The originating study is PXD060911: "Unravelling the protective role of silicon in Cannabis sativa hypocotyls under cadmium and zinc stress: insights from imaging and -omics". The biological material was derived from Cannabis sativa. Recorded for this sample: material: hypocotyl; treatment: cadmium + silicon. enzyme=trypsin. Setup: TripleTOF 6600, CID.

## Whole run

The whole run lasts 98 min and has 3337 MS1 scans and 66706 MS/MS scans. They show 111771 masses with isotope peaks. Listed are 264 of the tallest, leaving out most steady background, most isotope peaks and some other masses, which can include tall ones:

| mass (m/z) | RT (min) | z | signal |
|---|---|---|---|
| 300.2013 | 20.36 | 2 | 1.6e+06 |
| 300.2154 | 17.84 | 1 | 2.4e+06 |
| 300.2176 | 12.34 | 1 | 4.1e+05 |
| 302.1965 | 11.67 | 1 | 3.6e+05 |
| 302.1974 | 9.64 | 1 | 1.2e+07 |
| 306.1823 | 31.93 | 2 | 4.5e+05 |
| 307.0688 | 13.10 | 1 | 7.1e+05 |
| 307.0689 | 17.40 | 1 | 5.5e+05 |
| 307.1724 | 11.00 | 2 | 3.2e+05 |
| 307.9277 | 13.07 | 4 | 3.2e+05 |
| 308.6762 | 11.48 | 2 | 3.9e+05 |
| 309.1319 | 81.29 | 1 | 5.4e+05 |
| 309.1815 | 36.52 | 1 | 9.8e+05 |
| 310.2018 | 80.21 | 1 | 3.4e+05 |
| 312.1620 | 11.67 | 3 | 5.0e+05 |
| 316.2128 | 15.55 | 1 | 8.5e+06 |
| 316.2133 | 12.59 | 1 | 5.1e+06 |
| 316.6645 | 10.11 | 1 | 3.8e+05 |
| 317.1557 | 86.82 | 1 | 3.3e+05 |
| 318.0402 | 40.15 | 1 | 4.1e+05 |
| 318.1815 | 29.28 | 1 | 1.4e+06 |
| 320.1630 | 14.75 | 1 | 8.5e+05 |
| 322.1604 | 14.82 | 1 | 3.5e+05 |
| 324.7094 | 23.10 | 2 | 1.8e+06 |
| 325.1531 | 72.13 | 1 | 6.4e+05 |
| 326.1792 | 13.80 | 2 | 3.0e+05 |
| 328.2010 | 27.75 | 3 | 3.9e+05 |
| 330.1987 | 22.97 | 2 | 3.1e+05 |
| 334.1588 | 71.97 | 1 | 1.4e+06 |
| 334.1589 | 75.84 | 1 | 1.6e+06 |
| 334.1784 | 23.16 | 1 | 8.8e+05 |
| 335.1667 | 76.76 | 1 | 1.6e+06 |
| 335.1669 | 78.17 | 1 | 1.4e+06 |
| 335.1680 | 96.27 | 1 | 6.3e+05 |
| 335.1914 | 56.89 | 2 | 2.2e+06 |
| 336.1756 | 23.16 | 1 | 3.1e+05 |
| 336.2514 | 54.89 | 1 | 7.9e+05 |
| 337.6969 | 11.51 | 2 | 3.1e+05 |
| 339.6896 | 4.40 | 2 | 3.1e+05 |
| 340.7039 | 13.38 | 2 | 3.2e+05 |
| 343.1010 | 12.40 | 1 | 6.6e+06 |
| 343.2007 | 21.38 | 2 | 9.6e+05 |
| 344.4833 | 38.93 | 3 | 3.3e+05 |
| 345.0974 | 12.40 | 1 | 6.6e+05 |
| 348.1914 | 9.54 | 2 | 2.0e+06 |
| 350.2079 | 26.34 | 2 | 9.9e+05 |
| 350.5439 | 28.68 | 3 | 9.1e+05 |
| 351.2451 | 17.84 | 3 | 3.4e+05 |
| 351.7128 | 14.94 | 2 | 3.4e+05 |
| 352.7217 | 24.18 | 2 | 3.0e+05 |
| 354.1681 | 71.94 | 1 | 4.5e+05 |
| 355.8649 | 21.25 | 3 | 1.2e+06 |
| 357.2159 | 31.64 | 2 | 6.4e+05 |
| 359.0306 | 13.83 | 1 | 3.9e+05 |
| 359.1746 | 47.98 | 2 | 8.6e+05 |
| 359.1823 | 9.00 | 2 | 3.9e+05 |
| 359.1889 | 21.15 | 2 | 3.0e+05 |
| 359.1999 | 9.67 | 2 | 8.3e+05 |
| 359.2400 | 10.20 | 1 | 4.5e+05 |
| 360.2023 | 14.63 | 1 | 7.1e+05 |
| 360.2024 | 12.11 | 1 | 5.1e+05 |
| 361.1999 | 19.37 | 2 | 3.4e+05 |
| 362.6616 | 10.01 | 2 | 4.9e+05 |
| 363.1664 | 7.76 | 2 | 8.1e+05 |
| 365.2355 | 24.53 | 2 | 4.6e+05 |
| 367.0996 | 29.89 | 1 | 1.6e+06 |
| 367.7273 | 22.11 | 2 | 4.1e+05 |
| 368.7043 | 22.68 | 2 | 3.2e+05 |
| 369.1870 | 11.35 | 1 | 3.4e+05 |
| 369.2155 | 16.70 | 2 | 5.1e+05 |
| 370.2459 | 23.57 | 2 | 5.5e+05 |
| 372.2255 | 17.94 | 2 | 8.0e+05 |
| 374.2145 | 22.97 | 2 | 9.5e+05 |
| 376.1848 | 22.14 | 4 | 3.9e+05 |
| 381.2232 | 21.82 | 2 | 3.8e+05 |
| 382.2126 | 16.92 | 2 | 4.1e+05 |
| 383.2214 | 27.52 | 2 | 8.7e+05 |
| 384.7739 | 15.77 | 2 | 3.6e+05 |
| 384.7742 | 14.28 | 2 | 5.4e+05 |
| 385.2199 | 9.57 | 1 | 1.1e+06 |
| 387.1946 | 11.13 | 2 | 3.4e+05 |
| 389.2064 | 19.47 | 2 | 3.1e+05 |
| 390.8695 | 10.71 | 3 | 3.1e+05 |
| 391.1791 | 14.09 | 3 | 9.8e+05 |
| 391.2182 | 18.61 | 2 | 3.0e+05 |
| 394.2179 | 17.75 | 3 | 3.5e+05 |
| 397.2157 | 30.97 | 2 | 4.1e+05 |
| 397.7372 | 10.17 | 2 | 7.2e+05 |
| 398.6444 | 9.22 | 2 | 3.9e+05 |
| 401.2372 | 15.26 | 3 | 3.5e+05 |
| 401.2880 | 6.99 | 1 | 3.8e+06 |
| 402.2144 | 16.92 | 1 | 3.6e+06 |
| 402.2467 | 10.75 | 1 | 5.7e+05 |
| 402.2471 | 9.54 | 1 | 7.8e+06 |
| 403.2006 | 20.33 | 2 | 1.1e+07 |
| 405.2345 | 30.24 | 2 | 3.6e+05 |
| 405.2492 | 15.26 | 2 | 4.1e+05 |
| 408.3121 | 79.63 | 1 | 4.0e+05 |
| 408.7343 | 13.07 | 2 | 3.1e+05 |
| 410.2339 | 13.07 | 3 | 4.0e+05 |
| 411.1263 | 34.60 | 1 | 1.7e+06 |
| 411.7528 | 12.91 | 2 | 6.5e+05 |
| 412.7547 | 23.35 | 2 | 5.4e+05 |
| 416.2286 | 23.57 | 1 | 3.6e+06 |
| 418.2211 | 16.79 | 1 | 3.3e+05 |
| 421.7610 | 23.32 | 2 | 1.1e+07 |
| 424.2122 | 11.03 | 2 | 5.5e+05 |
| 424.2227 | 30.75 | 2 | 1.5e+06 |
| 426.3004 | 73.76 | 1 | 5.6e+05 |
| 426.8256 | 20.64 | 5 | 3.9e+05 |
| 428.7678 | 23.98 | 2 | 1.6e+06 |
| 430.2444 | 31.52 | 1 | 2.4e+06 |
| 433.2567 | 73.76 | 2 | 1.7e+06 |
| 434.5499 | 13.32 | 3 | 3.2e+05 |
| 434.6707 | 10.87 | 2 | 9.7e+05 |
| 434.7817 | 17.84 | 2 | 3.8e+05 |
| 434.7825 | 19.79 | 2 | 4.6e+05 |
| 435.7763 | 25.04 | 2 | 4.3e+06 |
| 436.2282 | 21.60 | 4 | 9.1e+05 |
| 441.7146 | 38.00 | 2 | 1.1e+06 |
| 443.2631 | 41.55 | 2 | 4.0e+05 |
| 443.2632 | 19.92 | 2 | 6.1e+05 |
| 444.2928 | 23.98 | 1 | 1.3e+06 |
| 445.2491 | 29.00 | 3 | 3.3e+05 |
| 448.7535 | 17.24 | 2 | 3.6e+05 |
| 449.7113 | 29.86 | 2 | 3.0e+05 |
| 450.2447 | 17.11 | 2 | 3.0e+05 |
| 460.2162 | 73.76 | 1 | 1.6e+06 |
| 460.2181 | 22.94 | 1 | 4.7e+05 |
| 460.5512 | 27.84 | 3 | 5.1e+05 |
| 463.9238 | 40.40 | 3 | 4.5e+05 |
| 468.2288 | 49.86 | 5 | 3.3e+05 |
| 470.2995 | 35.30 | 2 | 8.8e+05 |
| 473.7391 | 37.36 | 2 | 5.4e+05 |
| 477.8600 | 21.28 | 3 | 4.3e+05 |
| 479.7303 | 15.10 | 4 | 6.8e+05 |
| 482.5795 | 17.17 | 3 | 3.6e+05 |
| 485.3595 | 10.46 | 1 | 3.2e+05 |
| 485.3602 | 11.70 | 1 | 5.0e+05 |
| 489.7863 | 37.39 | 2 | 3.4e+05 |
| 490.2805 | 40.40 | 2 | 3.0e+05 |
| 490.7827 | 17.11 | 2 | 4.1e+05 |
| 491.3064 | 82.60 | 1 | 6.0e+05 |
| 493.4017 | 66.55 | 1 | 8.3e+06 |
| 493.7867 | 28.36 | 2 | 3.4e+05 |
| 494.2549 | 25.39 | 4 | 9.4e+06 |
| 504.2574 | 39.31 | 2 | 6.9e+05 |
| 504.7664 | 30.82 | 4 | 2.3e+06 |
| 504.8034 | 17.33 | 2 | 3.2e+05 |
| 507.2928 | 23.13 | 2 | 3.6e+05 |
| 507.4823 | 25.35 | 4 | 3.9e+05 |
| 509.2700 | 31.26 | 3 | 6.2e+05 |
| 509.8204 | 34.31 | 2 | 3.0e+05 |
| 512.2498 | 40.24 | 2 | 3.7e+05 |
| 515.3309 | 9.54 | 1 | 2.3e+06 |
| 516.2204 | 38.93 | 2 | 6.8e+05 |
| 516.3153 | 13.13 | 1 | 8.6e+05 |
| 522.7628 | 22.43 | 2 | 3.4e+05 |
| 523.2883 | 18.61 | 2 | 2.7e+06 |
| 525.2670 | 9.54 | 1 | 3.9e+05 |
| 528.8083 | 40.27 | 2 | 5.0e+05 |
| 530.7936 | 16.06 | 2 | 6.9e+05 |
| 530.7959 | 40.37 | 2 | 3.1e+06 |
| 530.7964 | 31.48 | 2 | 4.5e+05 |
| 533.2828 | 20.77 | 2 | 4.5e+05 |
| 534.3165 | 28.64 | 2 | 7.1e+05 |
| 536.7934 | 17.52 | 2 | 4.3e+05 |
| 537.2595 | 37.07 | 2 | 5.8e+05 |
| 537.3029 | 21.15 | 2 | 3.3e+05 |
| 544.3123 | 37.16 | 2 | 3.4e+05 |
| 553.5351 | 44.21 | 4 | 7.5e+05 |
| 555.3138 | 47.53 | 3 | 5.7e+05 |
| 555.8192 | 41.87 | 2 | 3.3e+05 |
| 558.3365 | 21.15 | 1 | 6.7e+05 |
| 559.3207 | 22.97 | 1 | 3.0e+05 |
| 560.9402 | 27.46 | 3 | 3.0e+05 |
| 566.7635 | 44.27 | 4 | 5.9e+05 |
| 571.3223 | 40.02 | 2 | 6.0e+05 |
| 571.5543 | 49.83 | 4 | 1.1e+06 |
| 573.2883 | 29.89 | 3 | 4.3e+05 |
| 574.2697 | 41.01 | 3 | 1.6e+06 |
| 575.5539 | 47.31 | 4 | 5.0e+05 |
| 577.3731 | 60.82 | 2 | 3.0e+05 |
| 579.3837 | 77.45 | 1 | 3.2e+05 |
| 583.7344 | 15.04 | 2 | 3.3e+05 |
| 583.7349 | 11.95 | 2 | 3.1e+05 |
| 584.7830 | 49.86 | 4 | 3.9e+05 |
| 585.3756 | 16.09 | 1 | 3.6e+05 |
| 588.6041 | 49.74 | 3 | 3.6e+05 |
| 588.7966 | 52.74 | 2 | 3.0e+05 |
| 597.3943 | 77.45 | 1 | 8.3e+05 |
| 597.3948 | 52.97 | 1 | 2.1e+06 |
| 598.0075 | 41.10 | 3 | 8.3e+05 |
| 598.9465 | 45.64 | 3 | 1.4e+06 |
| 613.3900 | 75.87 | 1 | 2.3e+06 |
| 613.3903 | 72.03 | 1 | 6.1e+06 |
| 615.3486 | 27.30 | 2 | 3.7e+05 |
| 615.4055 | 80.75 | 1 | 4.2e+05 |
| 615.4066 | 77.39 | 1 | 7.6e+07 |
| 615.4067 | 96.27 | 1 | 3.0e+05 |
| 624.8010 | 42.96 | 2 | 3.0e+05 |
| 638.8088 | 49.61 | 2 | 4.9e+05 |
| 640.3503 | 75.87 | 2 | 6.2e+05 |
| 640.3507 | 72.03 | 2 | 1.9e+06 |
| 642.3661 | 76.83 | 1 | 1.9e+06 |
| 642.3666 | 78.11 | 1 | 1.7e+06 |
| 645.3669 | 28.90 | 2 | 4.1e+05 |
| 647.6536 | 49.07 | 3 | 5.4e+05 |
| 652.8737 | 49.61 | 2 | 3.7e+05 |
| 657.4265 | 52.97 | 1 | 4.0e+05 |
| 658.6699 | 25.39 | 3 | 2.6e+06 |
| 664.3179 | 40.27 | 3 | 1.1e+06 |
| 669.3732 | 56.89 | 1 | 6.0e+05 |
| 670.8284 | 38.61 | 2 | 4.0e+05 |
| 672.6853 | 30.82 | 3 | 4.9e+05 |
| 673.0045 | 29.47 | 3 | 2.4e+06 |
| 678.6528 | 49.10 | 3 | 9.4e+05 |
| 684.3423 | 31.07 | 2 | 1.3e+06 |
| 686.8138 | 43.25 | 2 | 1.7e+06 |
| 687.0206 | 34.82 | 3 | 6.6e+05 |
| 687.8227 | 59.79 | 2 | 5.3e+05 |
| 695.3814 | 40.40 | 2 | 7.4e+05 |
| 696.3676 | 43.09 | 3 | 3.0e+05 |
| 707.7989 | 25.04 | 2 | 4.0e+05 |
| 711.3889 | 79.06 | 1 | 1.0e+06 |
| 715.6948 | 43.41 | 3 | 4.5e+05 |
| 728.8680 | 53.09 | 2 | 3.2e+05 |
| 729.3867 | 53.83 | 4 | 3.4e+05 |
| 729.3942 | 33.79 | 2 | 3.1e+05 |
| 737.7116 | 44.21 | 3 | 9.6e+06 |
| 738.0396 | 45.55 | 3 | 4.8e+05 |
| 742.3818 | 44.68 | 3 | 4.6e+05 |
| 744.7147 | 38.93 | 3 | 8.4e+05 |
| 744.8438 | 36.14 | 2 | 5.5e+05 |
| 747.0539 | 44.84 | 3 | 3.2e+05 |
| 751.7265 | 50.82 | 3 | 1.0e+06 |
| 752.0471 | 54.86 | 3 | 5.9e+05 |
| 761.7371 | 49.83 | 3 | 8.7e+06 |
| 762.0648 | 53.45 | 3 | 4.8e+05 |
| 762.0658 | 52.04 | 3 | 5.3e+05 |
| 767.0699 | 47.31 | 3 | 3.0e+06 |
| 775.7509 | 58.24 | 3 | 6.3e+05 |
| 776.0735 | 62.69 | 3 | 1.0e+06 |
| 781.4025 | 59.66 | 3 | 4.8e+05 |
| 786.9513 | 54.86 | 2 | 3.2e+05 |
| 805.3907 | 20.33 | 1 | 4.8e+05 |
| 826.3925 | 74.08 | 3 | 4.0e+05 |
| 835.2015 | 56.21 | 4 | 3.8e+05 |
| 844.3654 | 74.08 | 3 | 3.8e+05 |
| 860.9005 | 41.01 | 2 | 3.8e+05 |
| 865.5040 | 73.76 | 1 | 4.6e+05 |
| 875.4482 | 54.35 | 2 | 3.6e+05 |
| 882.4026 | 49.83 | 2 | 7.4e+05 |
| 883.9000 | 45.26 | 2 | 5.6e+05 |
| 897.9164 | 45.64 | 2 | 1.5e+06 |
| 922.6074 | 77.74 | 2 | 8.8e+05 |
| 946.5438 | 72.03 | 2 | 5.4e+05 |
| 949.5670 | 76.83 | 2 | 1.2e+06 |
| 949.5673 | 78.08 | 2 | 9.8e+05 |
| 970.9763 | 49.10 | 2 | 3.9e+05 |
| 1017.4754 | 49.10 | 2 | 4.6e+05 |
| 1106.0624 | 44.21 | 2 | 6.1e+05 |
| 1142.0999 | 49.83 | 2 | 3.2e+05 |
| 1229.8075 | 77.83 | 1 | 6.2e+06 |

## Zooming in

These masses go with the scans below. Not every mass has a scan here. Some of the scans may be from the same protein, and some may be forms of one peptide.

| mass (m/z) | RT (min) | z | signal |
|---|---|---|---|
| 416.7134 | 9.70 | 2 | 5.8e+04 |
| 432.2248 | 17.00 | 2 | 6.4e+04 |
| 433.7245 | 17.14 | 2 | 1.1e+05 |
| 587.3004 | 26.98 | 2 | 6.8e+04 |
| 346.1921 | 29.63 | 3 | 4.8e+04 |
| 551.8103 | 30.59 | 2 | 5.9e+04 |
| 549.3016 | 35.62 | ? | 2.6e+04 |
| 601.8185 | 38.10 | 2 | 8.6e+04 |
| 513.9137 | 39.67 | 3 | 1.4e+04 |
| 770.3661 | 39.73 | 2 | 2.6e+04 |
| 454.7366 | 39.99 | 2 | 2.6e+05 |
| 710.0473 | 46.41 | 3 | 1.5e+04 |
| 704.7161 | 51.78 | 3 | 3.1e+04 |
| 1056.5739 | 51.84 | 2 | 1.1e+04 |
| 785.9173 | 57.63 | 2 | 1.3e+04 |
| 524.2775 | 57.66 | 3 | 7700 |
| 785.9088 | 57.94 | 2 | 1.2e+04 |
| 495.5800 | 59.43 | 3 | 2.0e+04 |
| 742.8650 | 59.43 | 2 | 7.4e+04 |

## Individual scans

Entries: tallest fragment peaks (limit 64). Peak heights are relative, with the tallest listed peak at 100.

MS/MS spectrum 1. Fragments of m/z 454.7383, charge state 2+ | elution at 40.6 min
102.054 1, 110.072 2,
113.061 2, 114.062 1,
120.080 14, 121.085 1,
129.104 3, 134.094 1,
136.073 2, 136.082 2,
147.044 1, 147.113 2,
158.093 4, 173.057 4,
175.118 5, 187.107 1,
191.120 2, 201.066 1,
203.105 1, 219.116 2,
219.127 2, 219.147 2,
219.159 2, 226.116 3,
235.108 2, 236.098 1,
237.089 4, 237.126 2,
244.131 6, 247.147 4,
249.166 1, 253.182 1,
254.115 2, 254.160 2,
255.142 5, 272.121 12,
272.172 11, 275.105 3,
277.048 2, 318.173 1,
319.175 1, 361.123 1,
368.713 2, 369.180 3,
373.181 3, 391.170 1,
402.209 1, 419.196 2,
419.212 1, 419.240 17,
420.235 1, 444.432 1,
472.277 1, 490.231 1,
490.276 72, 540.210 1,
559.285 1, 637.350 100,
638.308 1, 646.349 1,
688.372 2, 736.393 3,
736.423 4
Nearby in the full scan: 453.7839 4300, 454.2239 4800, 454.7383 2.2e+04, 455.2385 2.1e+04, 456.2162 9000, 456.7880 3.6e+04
Fragment annotation: y1 (175.118) | y2 (272.172) | y3 (419.240) | y4 (490.276) | y5 (637.350) | y5^2+ (319.175) | y6 (736.423) | y6^2+ (368.713) | b2 (173.057) | b3 (272.121) | b4 (419.196) | b5 (490.231) | y1-17 (158.093) | y2-18 (254.160) | y2-17 (255.142) | y3-17 (402.209) | y4-17^2+ (237.126) | b3-18 (254.115) | a3 (244.131) | Imm-F (120.080)
Possible sequences:
1) GDVFAFPR, 0.99
From: Germin-like protein (G4B88_029634, A0A7J6EXR1)

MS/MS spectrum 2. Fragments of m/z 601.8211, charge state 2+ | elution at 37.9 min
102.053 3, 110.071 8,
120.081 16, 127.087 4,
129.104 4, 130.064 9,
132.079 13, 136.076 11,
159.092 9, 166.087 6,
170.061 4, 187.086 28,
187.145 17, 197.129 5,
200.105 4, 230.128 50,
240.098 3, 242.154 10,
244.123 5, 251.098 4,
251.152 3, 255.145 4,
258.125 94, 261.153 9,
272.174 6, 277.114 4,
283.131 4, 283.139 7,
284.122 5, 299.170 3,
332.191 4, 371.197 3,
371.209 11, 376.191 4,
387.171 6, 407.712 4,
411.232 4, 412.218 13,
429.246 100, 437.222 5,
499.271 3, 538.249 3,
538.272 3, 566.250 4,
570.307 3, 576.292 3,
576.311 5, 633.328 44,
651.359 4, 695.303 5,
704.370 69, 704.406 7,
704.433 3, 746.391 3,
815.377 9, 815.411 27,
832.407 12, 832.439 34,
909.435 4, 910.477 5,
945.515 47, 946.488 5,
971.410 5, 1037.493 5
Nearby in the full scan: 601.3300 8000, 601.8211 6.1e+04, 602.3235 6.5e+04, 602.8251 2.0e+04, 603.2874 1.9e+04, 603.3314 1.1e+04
Fragment annotation: y2 (261.153) | y3 (332.191) | y4 (429.246) | y5 (576.311) | y6 (633.328) | y7 (704.370) | y8 (832.439) | y9 (945.515) | b2 (258.125) | b3 (371.209) | b4 (499.271) | b5 (570.307) | y1-18 (129.104) | y4-17 (412.218) | y8-17 (815.411) | a2 (230.128) | int QA (200.105) | int PAN (283.139) | Imm-F (120.081) | Imm-W (159.092)
Possible sequences:
1) AWIQAGFPANK, 0.99
From: GH18 domain-containing protein (G4B88_029235, A0A7J6DNF8)

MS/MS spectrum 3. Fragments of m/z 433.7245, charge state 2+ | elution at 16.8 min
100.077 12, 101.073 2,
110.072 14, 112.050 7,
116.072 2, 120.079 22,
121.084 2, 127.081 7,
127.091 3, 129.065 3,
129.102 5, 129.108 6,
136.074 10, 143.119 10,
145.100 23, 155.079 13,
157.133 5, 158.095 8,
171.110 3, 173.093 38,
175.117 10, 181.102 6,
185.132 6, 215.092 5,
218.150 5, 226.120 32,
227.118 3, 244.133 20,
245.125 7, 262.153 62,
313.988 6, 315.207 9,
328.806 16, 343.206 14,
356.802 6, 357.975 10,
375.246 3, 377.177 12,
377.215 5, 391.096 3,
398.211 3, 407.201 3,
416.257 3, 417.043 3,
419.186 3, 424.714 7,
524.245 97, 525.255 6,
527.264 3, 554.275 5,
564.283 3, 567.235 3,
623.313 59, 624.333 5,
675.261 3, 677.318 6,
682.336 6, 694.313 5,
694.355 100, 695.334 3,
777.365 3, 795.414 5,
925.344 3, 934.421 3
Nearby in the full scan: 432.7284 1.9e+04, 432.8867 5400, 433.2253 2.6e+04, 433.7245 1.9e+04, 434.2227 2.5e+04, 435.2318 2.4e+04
Fragment annotation: y1 (175.117) | y2 (262.153) | y3 (377.177) | y4 (524.245) | y5 (623.313) | y6 (694.355) | y7 (795.414) | y7^2+ (398.211) | b2 (173.093) | b3 (244.133) | y1-17 (158.095) | y2-17 (245.125) | y6-17 (677.318) | b2-18 (155.079) | b3-18 (226.120) | a2 (145.100) | prec-18^2+ (424.714) | Imm-F (120.079) | Imm-F 13C (121.084)
Possible sequences:
1) ATAVFDSR, 0.99
From: GH18 domain-containing protein (G4B88_029235, A0A7J6DNF8)

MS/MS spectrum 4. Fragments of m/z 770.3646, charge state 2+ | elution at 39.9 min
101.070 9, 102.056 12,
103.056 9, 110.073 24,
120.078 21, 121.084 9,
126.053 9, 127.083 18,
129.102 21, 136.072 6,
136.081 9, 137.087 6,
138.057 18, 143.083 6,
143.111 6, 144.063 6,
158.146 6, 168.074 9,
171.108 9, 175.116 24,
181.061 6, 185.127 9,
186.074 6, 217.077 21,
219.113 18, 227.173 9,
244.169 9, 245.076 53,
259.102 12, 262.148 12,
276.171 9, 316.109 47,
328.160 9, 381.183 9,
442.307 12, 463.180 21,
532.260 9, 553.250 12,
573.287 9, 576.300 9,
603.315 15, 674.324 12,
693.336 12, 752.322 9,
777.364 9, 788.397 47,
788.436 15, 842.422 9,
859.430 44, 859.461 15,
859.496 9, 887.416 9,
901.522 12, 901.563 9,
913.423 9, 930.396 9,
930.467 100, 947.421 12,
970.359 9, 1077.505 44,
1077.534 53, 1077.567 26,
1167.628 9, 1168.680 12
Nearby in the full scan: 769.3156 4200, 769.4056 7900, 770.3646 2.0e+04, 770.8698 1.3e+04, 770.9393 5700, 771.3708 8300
Fragment annotation: y1 (175.116) | y2 (262.148) | y6 (603.315) | y8 (788.397) | y9 (859.430) | y10 (930.467) | y11 (1077.534) | b2 (245.076) | b3 (316.109) | b4 (463.180) | b7 (752.322) | y9-17 (842.422) | y10-17 (913.423) | a2 (217.077) | int AANA (328.160) | Imm-Q (101.070) | Imm-E (102.056) | Imm-F (120.078)
Possible sequences:
1) DEAFFAANAAAQASR, 0.99
From: 5-methyltetrahydropteroyltriglutamate--homocysteine S-methyltransferase (F8388_020540, A0A7J6ER82)

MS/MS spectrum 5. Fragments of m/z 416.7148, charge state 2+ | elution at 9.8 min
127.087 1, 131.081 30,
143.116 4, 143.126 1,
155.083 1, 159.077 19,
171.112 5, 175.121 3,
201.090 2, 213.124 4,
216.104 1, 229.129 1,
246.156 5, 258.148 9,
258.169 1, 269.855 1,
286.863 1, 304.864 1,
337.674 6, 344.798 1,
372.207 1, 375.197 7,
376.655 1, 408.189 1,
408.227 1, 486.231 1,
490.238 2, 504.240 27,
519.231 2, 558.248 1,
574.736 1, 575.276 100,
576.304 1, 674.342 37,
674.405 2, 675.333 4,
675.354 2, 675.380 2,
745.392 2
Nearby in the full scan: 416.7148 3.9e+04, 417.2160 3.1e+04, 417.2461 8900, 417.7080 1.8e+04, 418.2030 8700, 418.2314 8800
Fragment annotation: y1 (175.121) | y2 (246.156) | y3 (375.197) | y4 (504.240) | y5 (575.276) | y6 (674.342) | y6^2+ (337.674) | y7 (745.392) | b2 (159.077) | b3 (258.148) | y2-17 (229.129) | y4-18 (486.231) | y5-17 (558.248) | a2 (131.081) | int AV-28 (143.116) | int AV (171.112)
Possible sequences:
1) SAVAEEAR, 0.99
From: GH18 domain-containing protein (G4B88_029235, A0A7J6DNF8)

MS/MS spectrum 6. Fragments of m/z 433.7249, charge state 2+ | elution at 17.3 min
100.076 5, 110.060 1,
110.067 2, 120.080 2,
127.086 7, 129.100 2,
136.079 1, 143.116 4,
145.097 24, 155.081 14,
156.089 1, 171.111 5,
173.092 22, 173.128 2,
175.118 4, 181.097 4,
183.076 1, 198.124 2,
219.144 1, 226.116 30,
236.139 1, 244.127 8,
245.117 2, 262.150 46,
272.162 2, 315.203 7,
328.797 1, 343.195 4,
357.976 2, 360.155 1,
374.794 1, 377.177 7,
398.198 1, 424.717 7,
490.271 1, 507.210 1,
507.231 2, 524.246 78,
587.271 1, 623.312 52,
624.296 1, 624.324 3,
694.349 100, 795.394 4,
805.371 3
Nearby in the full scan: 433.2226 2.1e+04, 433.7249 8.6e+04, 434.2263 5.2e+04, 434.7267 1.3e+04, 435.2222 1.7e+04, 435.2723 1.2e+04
Same precursor as scan 3. Recurring here: scan 3's b2, b3, y1, y2, y3, y4, y5 and y6.
Fragment annotation: y1 (175.118) | y2 (262.150) | y3 (377.177) | y4 (524.246) | y5 (623.312) | y6 (694.349) | y7 (795.394) | y7^2+ (398.198) | b2 (173.092) | b3 (244.127) | b4 (343.195) | b5 (490.271) | y3-17 (360.155) | b2-18 (155.081) | b3-18 (226.116) | b6-18 (587.271) | a2 (145.097) | a4 (315.203) | prec-18^2+ (424.717) | int AV-28 (143.116) | int AV (171.111) | Imm-F (120.080)
Possible sequences:
1) ATAVFDSR, 0.99
From: GH18 domain-containing protein (G4B88_029235, A0A7J6DNF8)

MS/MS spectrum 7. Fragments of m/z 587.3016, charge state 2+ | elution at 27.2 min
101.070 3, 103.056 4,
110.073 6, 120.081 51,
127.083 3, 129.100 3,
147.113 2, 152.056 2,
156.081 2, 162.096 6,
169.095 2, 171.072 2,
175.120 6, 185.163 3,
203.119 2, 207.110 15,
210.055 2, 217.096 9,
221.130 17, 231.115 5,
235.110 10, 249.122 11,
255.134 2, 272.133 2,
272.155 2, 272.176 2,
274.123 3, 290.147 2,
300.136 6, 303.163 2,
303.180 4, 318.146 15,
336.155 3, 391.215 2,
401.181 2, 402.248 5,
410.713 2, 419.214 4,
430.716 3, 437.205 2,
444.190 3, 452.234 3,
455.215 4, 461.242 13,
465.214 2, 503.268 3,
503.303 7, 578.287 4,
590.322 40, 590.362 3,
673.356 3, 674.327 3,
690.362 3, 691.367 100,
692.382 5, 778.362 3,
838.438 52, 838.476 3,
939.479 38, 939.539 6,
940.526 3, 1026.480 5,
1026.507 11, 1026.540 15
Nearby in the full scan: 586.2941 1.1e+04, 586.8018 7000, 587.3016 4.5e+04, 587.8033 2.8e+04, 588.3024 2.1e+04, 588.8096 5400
Fragment annotation: y1 (175.120) | y2 (303.180) | y3 (402.248) | y4 (503.303) | y5 (590.322) | y6 (691.367) | y7 (838.438) | y8 (939.479) | y9 (1026.507) | b2 (235.110) | b3 (336.155) | y6-18 (673.356) | y7-18^2+ (410.713) | y8-18^2+ (461.242) | b2-18 (217.096) | b3-18 (318.146) | b4-18 (465.214) | a2 (207.110) | prec-18^2+ (578.287) | int TF-28 (221.130) | int TF (249.122) | int STFT (437.205) | Imm-Q (101.070) | Imm-F (120.081)
Possible sequences:
1) FSTFTSTVQR, 0.99
From: GH18 domain-containing protein (G4B88_029235, A0A7J6DNF8)

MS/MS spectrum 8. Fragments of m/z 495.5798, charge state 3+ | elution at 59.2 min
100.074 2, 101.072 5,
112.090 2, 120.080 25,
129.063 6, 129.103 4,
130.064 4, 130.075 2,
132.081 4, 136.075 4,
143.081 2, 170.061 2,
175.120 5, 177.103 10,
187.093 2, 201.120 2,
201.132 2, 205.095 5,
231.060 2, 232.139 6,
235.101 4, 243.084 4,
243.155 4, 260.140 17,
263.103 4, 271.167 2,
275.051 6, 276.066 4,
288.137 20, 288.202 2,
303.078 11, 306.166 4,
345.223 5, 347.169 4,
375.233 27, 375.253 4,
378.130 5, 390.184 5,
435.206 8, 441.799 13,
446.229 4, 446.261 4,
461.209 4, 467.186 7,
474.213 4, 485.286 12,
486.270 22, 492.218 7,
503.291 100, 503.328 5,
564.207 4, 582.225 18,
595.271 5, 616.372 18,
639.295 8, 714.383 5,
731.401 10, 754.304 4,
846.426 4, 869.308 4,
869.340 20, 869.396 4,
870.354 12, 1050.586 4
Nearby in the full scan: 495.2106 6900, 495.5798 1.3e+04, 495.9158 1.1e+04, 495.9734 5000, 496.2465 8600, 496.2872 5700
Fragment annotation: y1 (175.120) | y2 (288.202) | y3 (375.233) | y4 (503.291) | y5 (616.372) | y6 (731.401) | y7 (846.426) | b2 (288.137) | b3 (435.206) | b4 (492.218) | b5 (639.295) | b7 (869.340) | y4-18 (485.286) | y4-17 (486.270) | y6-17 (714.383) | b4-18 (474.213) | a2 (260.140) | int FG-28 (177.103) | int SI (201.120) | int FG (205.095) | int DD (231.060) | int FD (263.103) | int FDD (378.130) | Imm-F (120.080)
Possible sequences:
1) TWFGFDDIQSIR, 0.99
From: GH18 domain-containing protein (G4B88_029235, A0A7J6DNF8)

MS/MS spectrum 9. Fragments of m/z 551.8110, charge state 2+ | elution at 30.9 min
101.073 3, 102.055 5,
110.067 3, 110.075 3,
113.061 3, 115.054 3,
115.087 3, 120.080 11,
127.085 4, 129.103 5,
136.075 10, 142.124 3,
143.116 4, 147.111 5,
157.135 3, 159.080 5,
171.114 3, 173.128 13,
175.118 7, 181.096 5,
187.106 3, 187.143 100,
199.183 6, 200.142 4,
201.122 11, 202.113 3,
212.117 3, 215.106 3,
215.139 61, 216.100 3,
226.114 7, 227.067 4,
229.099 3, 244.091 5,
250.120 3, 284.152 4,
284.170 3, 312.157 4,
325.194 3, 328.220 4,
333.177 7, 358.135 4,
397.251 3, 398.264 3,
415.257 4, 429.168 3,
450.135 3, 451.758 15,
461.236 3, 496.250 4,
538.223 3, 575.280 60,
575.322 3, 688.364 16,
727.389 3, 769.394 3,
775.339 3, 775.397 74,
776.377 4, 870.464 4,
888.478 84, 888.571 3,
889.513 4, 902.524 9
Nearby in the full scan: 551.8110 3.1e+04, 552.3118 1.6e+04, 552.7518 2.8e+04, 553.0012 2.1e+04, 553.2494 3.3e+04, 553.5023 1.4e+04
Fragment annotation: y1 (147.111) | y3 (333.177) | y5 (461.236) | y7 (575.280) | y8 (688.364) | y9 (775.397) | y10 (888.478) | b2 (215.139) | b3 (328.220) | b4 (415.257) | y1-18 (129.103) | y10-18 (870.464) | b4-18 (397.251) | a2 (187.143) | int IG (171.114) | int LS-28 (173.128) | int LS (201.122)
Possible sequences:
1) TLLSIGGGAADK, 0.99
From: GH18 domain-containing protein (G4B88_029235, A0A7J6DNF8)

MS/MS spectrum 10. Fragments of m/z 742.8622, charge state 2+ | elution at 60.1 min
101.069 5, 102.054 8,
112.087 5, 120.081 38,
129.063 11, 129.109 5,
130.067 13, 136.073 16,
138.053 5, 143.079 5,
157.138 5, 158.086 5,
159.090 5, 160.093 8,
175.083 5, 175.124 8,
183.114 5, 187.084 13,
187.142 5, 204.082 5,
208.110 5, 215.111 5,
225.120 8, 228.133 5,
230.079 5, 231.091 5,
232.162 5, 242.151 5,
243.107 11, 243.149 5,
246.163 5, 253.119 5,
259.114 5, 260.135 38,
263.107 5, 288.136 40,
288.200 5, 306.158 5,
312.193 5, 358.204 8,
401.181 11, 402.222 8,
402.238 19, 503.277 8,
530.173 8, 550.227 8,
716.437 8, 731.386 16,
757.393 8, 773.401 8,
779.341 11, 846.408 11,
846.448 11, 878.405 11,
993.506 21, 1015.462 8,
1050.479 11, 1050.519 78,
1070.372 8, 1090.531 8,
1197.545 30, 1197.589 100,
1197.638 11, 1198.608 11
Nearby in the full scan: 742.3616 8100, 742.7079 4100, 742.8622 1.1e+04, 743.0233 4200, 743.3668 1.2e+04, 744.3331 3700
Fragment annotation: y2 (288.200) | y7 (846.448) | y8 (993.506) | y9 (1050.519) | y10 (1197.589) | b2 (288.136) | b10 (1197.545) | y3-17 (358.204) | a2 (260.135) | int IQ (242.151) | Imm-R-17 (112.087) | Imm-F (120.081) | Imm-W (159.090)
Possible sequences:
1) TWFGFDDIQSIR, 0.90
From: GH18 domain-containing protein (G4B88_029235, A0A7J6DNF8)

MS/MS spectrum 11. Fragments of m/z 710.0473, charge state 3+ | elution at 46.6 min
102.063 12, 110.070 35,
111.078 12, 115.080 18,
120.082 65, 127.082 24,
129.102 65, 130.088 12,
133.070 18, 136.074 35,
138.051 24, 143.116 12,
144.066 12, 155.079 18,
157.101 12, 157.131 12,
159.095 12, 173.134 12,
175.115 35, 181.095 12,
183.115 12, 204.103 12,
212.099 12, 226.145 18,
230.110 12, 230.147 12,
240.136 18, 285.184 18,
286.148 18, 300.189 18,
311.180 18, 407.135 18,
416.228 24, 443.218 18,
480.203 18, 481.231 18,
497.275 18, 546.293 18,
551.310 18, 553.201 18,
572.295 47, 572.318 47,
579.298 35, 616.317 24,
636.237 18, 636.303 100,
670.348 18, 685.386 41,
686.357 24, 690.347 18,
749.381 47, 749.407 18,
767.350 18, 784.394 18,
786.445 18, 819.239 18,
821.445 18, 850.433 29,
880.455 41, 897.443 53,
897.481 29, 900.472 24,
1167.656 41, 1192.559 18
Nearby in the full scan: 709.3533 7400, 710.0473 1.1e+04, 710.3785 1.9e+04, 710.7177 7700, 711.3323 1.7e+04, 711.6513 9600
Fragment annotation: y5 (579.298) | y6 (636.303) | y7 (749.407) | y8 (850.433) | y12^2+ (616.317) | y17^2+ (900.472) | b5 (443.218) | b7 (670.348) | b8 (784.394) | b9 (897.481) | y8-64 (786.445) | b2-18 (183.115) | b3-18 (240.136) | b9-17 (880.455) | a3 (230.147) | int TGA (230.110)
Possible sequences:
1) VTGANVQNIPGLNTLGVSM(ox)AR, 0.90
From: Germin-like protein (G4B88_029634, A0A7J6EXR1)

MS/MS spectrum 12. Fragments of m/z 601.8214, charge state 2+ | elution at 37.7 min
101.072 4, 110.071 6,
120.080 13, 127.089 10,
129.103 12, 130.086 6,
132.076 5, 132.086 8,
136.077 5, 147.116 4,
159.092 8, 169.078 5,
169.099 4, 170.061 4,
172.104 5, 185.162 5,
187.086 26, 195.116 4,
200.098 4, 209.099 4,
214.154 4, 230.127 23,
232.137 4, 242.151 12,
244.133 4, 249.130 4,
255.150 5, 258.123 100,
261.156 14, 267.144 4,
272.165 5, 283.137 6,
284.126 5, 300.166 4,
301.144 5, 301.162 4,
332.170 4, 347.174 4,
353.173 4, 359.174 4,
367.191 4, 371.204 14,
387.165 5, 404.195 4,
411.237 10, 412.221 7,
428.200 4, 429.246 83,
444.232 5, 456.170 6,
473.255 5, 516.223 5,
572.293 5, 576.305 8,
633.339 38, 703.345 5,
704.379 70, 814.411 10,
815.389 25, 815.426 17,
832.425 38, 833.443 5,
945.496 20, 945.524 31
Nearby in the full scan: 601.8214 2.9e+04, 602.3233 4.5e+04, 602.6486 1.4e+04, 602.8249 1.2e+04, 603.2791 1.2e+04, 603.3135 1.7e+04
Same precursor as scan 2 and at about the same time. Shared peaks include scan 2's b3, y2, y4, y5, y6, y7, y8 and y9.
Fragment annotation: y2 (261.156) | y4 (429.246) | y5 (576.305) | y6 (633.339) | y7 (704.379) | y8 (832.425) | y9 (945.524) | y9^2+ (473.255) | b2 (258.123) | b3 (371.204) | y1-18 (129.103) | y1-17 (130.086) | y2-17 (244.133) | y4-18 (411.237) | y4-17 (412.221) | y8-17 (815.389) | a2 (230.127) | int PA (169.099) | int IQ-28 (214.154) | int IQ (242.151) | int QAGF (404.195) | Imm-Q (101.072) | Imm-F (120.080) | Imm-W (159.092)
Possible sequences:
1) AWIQAGFPANK, 0.99
From: GH18 domain-containing protein (G4B88_029235, A0A7J6DNF8)

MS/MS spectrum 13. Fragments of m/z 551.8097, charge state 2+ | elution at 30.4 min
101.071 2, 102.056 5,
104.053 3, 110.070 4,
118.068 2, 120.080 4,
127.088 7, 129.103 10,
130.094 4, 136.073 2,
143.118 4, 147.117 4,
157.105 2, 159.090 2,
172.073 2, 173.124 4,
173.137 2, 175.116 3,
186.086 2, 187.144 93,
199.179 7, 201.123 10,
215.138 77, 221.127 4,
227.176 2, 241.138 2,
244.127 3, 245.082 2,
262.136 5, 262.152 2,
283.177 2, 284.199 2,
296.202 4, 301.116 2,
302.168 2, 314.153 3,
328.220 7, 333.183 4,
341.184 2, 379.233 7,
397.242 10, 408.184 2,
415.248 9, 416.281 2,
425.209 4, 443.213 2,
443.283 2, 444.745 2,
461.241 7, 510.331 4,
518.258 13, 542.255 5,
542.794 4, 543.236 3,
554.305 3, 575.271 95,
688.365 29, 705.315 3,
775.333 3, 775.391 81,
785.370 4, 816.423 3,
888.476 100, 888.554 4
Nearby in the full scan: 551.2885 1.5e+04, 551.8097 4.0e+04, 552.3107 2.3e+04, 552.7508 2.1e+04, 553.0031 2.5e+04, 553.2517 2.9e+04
Same precursor as scan 9. Recurring here: that scan's b3, b4, y3, y5, y7, y8, y9 and y10.
Fragment annotation: y2 (262.136) | y3 (333.183) | y5 (461.241) | y6 (518.258) | y7 (575.271) | y8 (688.365) | y9 (775.391) | y10 (888.476) | y10^2+ (444.745) | b2 (215.138) | b3 (328.220) | b4 (415.248) | y1-18 (129.103) | y2-18 (244.127) | b4-18 (397.242) | b5-18 (510.331) | a2 (187.144) | prec-18^2+ (542.794) | int GGG (172.073) | int GGA (186.086) | int LL-28 (199.179) | int LS (201.123) | int LL (227.176)
Possible sequences:
1) TLLSIGGGAADK, 0.99
From: GH18 domain-containing protein (G4B88_029235, A0A7J6DNF8)

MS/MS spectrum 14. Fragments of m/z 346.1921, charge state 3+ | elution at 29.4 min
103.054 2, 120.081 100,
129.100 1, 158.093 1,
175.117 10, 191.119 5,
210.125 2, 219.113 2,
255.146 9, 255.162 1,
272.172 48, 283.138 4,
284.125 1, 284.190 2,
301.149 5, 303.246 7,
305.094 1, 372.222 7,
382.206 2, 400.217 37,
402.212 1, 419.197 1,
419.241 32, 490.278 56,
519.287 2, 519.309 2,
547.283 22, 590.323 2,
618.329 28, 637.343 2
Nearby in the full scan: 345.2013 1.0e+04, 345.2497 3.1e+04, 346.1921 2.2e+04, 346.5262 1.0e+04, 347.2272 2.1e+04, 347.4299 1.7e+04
Against scan 1, the neutral mass is about 128.09 Da heavier. Shared peaks include scan 1's y1, y2, y3, y4 and y5. Shifted by that mass: that scan's b2 to 301.149 (b3 here), b3 to 400.217 (b4 here), b4 to 547.283 (b5 here), b5 to 618.329 (b6 here).
Fragment annotation: y1 (175.117) | y2 (272.172) | y3 (419.241) | y3^2+ (210.125) | y4 (490.278) | y5 (637.343) | b3 (301.149) | b4 (400.217) | b5 (547.283) | b6 (618.329) | y1-17 (158.093) | y2-17 (255.146) | y3-17 (402.212) | b3-18 (283.138) | b3-17 (284.125) | b4-18 (382.206) | a4 (372.222) | a5 (519.287) | int FA-28 (191.119) | int FA (219.113) | Imm-F (120.081)
Possible sequences:
1) KGDVFAFPR, 0.99
From: Germin-like protein (G4B88_029634, A0A7J6EXR1)

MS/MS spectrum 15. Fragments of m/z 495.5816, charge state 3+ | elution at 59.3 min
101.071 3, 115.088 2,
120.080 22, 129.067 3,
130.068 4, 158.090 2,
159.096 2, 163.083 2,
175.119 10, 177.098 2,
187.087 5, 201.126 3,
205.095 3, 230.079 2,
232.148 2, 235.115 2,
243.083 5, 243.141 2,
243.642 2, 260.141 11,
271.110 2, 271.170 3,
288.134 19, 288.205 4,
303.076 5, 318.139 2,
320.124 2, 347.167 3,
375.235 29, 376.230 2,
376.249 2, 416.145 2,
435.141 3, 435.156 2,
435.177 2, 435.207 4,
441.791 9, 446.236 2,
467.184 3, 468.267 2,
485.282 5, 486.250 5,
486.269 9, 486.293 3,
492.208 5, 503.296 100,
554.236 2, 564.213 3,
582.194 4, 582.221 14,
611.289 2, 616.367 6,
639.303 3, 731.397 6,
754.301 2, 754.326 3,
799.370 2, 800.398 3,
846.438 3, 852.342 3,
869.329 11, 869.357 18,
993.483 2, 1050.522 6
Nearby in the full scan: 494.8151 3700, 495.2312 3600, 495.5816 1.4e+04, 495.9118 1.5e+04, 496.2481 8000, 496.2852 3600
Same precursor as scan 8 and at about the same time. Recurring here: that scan's b7, y1, y2, y3, y4, y5, y6 and y7.
Fragment annotation: y1 (175.119) | y2 (288.205) | y3 (375.235) | y4 (503.296) | y5 (616.367) | y6 (731.397) | y7 (846.438) | y8 (993.483) | y9 (1050.522) | b2 (288.134) | b3 (435.207) | b5 (639.303) | b6 (754.326) | b7 (869.357) | y1-17 (158.090) | y4-18 (485.282) | y4-17 (486.269) | y4-18^2+ (243.141) | y4-17^2+ (243.642) | a2 (260.141) | int SI (201.126) | int GFD (320.124) | int GFDD (435.156) | Imm-Q (101.071) | Imm-F (120.080)
Possible sequences:
1) TWFGFDDIQSIR, 0.99
From: GH18 domain-containing protein (G4B88_029235, A0A7J6DNF8)

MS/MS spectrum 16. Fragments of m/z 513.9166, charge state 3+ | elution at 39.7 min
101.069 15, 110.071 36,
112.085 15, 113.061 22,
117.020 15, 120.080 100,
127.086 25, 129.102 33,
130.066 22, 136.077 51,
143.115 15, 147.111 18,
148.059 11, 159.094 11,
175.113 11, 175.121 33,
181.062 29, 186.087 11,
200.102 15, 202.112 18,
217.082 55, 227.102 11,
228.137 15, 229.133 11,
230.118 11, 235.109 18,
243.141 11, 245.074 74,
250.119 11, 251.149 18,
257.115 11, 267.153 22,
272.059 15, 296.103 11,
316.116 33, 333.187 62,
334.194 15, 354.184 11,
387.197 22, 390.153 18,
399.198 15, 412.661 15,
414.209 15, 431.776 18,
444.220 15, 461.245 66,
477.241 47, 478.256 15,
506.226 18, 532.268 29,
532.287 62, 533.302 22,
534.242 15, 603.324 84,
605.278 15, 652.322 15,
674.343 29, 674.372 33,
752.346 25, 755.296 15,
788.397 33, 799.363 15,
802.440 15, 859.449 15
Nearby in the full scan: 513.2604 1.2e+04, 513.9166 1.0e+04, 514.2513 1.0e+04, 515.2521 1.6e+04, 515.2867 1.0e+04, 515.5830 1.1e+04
The same neutral mass as scan 4, in a different charge state and at about the same time. The peaks in common include scan 4's b2, b3, y1, y6, y8 and y9.
Fragment annotation: y1 (175.121) | y3 (333.187) | y4 (461.245) | y5 (532.287) | y6 (603.324) | y7 (674.372) | y8 (788.397) | y9 (859.449) | b2 (245.074) | b3 (316.116) | y4-17 (444.220) | a2 (217.082) | Imm-F (120.080)
Possible sequences:
1) DEAFFAANAAAQASR, 0.99
From: 5-methyltetrahydropteroyltriglutamate--homocysteine S-methyltransferase (F8388_020540, A0A7J6ER82)

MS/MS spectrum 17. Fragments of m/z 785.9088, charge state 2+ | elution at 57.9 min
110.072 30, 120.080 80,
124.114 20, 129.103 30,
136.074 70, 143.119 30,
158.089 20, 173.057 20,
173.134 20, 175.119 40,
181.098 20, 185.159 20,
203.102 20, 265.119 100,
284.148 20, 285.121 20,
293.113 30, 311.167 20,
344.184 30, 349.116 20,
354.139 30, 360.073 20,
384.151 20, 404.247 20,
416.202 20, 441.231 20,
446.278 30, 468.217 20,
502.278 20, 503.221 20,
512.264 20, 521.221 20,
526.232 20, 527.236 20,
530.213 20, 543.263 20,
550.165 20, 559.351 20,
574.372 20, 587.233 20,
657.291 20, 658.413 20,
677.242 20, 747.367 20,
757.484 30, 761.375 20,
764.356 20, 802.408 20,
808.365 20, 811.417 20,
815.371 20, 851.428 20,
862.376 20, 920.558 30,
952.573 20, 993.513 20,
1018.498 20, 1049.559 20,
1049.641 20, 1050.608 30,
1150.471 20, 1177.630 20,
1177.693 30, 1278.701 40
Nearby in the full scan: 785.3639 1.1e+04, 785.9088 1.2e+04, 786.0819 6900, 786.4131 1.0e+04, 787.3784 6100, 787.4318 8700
Fragment annotation: y1 (175.119) | y4 (446.278) | y5 (559.351) | y6 (658.413) | y7 (757.484) | y8 (920.558) | y12 (1278.701) | b2 (293.113) | a2 (265.119) | Imm-Y (136.074)
Possible sequences:
1) YETGAEYVVLALSR, 0.99
From: GH18 domain-containing protein (G4B88_029235, A0A7J6DNF8)

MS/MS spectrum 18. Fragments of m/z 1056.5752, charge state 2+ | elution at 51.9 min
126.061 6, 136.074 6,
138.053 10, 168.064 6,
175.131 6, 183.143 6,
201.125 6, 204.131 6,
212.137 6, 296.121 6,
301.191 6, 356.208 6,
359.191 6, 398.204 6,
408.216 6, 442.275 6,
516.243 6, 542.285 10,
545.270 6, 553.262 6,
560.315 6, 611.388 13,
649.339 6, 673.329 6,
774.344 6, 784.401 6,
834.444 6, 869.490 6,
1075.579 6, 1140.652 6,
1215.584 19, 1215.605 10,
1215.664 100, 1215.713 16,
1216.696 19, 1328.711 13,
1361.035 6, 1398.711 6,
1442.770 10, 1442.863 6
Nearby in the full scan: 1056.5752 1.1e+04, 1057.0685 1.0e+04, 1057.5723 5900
Fragment annotation: y8 (834.444) | y12 (1215.664) | y13 (1328.711) | y14 (1442.770) | b2 (201.125) | b6 (542.285) | b8 (784.401)
Possible sequences:
1) VTGANVQNIPGLNTLGVSMAR, 0.90
From: Germin-like protein (G4B88_029634, A0A7J6EXR1)

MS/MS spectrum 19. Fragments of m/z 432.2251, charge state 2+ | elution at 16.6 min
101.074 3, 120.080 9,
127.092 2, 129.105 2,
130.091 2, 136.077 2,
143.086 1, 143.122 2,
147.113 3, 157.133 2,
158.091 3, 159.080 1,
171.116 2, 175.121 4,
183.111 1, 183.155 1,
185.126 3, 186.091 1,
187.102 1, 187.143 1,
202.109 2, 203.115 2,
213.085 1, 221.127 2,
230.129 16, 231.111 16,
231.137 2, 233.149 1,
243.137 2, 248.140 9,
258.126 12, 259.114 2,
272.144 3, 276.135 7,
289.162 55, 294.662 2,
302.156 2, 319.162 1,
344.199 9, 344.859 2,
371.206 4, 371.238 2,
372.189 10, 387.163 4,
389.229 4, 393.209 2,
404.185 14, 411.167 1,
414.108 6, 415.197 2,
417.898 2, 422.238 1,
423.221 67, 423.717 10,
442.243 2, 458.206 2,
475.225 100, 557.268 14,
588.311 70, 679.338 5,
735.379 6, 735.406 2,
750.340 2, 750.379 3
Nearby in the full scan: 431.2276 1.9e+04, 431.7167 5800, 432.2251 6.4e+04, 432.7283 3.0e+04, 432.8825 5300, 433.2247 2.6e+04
Fragment annotation: y1 (175.121) | y2 (289.162) | y3 (404.185) | y4 (475.225) | y5 (588.311) | y5^2+ (294.662) | y6 (735.379) | b2 (276.135) | y1-17 (158.091) | y3-17 (387.163) | y4-17 (458.206) | b2-18 (258.126) | b3-18 (371.206) | b3-17 (372.189) | b4-18 (442.243) | b5-18 (557.268) | a2 (248.140) | prec-18^2+ (423.221) | prec-17^2+ (423.717) | Imm-F (120.080)
Possible sequences:
1) QFIADNR, 0.95
From: GH18 domain-containing protein (G4B88_029235, A0A7J6DNF8)

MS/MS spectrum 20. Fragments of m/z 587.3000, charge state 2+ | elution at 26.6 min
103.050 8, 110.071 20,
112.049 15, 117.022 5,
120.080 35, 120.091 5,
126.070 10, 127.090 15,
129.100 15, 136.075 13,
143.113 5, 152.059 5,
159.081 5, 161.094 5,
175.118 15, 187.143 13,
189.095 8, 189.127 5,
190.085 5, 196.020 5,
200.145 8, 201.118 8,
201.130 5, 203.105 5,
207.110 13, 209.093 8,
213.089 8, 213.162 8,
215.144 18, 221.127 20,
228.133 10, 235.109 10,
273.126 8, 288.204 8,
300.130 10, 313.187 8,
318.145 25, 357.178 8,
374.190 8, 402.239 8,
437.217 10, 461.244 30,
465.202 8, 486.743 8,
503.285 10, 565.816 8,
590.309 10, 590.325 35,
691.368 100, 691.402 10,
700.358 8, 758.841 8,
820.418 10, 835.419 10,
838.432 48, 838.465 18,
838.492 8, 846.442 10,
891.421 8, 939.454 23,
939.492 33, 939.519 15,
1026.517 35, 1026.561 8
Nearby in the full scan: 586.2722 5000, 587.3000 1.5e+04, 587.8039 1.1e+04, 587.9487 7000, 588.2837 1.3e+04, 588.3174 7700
Same precursor as scan 7. The peaks in common include that scan's b2, y1, y3, y5, y6, y7, y8 and y9.
Fragment annotation: y1 (175.118) | y3 (402.239) | y4 (503.285) | y5 (590.325) | y6 (691.368) | y7 (838.432) | y8 (939.492) | y9 (1026.517) | b2 (235.109) | y7-18 (820.418) | y8-18^2+ (461.244) | b3-18 (318.145) | b4-18 (465.202) | a2 (207.110) | int VQ (228.133) | Imm-F (120.080)
Possible sequences:
1) FSTFTSTVQR, 0.99
From: GH18 domain-containing protein (G4B88_029235, A0A7J6DNF8)

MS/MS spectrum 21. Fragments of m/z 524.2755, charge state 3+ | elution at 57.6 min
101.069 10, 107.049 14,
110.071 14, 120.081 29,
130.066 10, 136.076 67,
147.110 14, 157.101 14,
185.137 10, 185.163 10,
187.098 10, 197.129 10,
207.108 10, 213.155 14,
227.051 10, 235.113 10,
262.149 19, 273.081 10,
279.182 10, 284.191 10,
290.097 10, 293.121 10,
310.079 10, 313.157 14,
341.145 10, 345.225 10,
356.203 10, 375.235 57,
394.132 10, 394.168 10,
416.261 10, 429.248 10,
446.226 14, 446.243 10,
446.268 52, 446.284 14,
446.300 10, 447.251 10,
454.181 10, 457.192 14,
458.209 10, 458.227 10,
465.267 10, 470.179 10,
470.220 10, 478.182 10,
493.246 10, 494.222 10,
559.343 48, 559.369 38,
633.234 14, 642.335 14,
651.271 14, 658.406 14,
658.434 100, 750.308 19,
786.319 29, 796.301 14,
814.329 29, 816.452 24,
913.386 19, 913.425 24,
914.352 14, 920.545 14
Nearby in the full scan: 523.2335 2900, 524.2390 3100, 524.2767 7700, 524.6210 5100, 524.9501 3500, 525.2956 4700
Fragment annotation: y2 (262.149) | y3 (375.235) | y4 (446.268) | y6 (658.434) | y8 (920.545) | b3 (394.168) | b6 (651.271) | b7 (814.329) | b8 (913.386) | y4-17 (429.248) | b7-18 (796.301) | Imm-Y (136.076)
Possible sequences:
1) YETGAEYVVLALSR, 0.99
From: GH18 domain-containing protein (G4B88_029235, A0A7J6DNF8)

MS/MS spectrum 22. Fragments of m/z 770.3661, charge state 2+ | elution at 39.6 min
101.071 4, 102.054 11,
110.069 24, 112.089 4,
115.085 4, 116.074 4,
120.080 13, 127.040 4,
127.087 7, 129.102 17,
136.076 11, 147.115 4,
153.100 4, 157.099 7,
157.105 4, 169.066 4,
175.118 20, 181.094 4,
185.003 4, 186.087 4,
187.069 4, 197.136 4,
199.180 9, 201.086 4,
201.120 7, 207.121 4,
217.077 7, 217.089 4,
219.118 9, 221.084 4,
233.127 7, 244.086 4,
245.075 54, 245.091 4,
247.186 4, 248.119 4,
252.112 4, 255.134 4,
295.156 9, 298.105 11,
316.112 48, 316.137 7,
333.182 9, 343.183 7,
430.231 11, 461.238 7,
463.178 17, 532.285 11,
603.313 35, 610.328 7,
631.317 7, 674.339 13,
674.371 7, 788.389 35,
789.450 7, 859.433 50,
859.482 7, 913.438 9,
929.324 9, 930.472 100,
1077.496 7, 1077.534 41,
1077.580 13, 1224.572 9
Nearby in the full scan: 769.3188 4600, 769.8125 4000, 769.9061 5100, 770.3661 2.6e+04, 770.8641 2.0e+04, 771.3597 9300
The same precursor as scan 4 and at about the same time. The peaks in common include that scan's b3, b4, y1, y6, y8, y9, y10 and y11.
Fragment annotation: y1 (175.118) | y3 (333.182) | y4 (461.238) | y5 (532.285) | y6 (603.313) | y8 (788.389) | y9 (859.433) | y10 (930.472) | y11 (1077.534) | b2 (245.075) | b3 (316.112) | b4 (463.178) | y10-17 (913.438) | b3-18 (298.105) | a2 (217.077) | int AN (186.087) | int EA (201.086) | Imm-Q (101.071) | Imm-E (102.054) | Imm-F (120.080)
Possible sequences:
1) DEAFFAANAAAQASR, 0.99
From: 5-methyltetrahydropteroyltriglutamate--homocysteine S-methyltransferase (F8388_020540, A0A7J6ER82)

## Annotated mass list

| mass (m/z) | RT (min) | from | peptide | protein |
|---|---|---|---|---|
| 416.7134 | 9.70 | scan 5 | SAVAEEAR | GH18 domain-containing protein (A0A7J6DNF8) |
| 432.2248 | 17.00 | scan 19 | QFIADNR | GH18 domain-containing protein (A0A7J6DNF8) |
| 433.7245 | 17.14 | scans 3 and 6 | ATAVFDSR | GH18 domain-containing protein (A0A7J6DNF8) |
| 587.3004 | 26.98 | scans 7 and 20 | FSTFTSTVQR | GH18 domain-containing protein (A0A7J6DNF8) |
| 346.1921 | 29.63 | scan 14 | KGDVFAFPR | Germin-like protein (A0A7J6EXR1) |
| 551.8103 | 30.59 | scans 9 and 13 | TLLSIGGGAADK | GH18 domain-containing protein (A0A7J6DNF8) |
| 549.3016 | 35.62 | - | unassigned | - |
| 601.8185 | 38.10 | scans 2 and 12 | AWIQAGFPANK | GH18 domain-containing protein (A0A7J6DNF8) |
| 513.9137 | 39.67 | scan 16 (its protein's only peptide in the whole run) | DEAFFAANAAAQASR | 5-methyltetrahydropteroyltriglutamate--homocysteine S-methyltransferase (A0A7J6ER82) (rests on one peptide) |
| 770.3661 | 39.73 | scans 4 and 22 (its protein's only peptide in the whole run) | DEAFFAANAAAQASR | 5-methyltetrahydropteroyltriglutamate--homocysteine S-methyltransferase (A0A7J6ER82) (rests on one peptide) |
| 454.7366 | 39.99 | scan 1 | GDVFAFPR | Germin-like protein (A0A7J6EXR1) |
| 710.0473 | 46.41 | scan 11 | VTGANVQNIPGLNTLGVSM(ox)AR | Germin-like protein (A0A7J6EXR1) |
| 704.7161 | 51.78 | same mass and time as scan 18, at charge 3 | VTGANVQNIPGLNTLGVSMAR | Germin-like protein (A0A7J6EXR1) |
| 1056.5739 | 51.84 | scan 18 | VTGANVQNIPGLNTLGVSMAR | Germin-like protein (A0A7J6EXR1) |
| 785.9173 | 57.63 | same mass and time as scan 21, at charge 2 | YETGAEYVVLALSR | GH18 domain-containing protein (A0A7J6DNF8) |
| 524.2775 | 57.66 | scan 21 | YETGAEYVVLALSR | GH18 domain-containing protein (A0A7J6DNF8) |
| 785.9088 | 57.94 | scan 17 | YETGAEYVVLALSR | GH18 domain-containing protein (A0A7J6DNF8) |
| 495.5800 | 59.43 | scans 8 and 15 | TWFGFDDIQSIR | GH18 domain-containing protein (A0A7J6DNF8) |
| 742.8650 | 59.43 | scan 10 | TWFGFDDIQSIR | GH18 domain-containing protein (A0A7J6DNF8) |

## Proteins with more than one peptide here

- Scans 1, 11, 14 and 18: 3 peptides of Germin-like protein (G4B88_029634, A0A7J6EXR1). These scans cover residues 73-93 and 139-147 of its 215 residues.
- Scans 2, 3, 5, 6, 7, 8, 9, 10, 12, 13, 15, 17, 19, 20 and 21: 8 peptides of GH18 domain-containing protein (G4B88_029235, A0A7J6DNF8). These scans cover residues 78-87, 94-105, 162-169, 188-201, 243-253, 297-311 and 322-333 of its 1787 residues.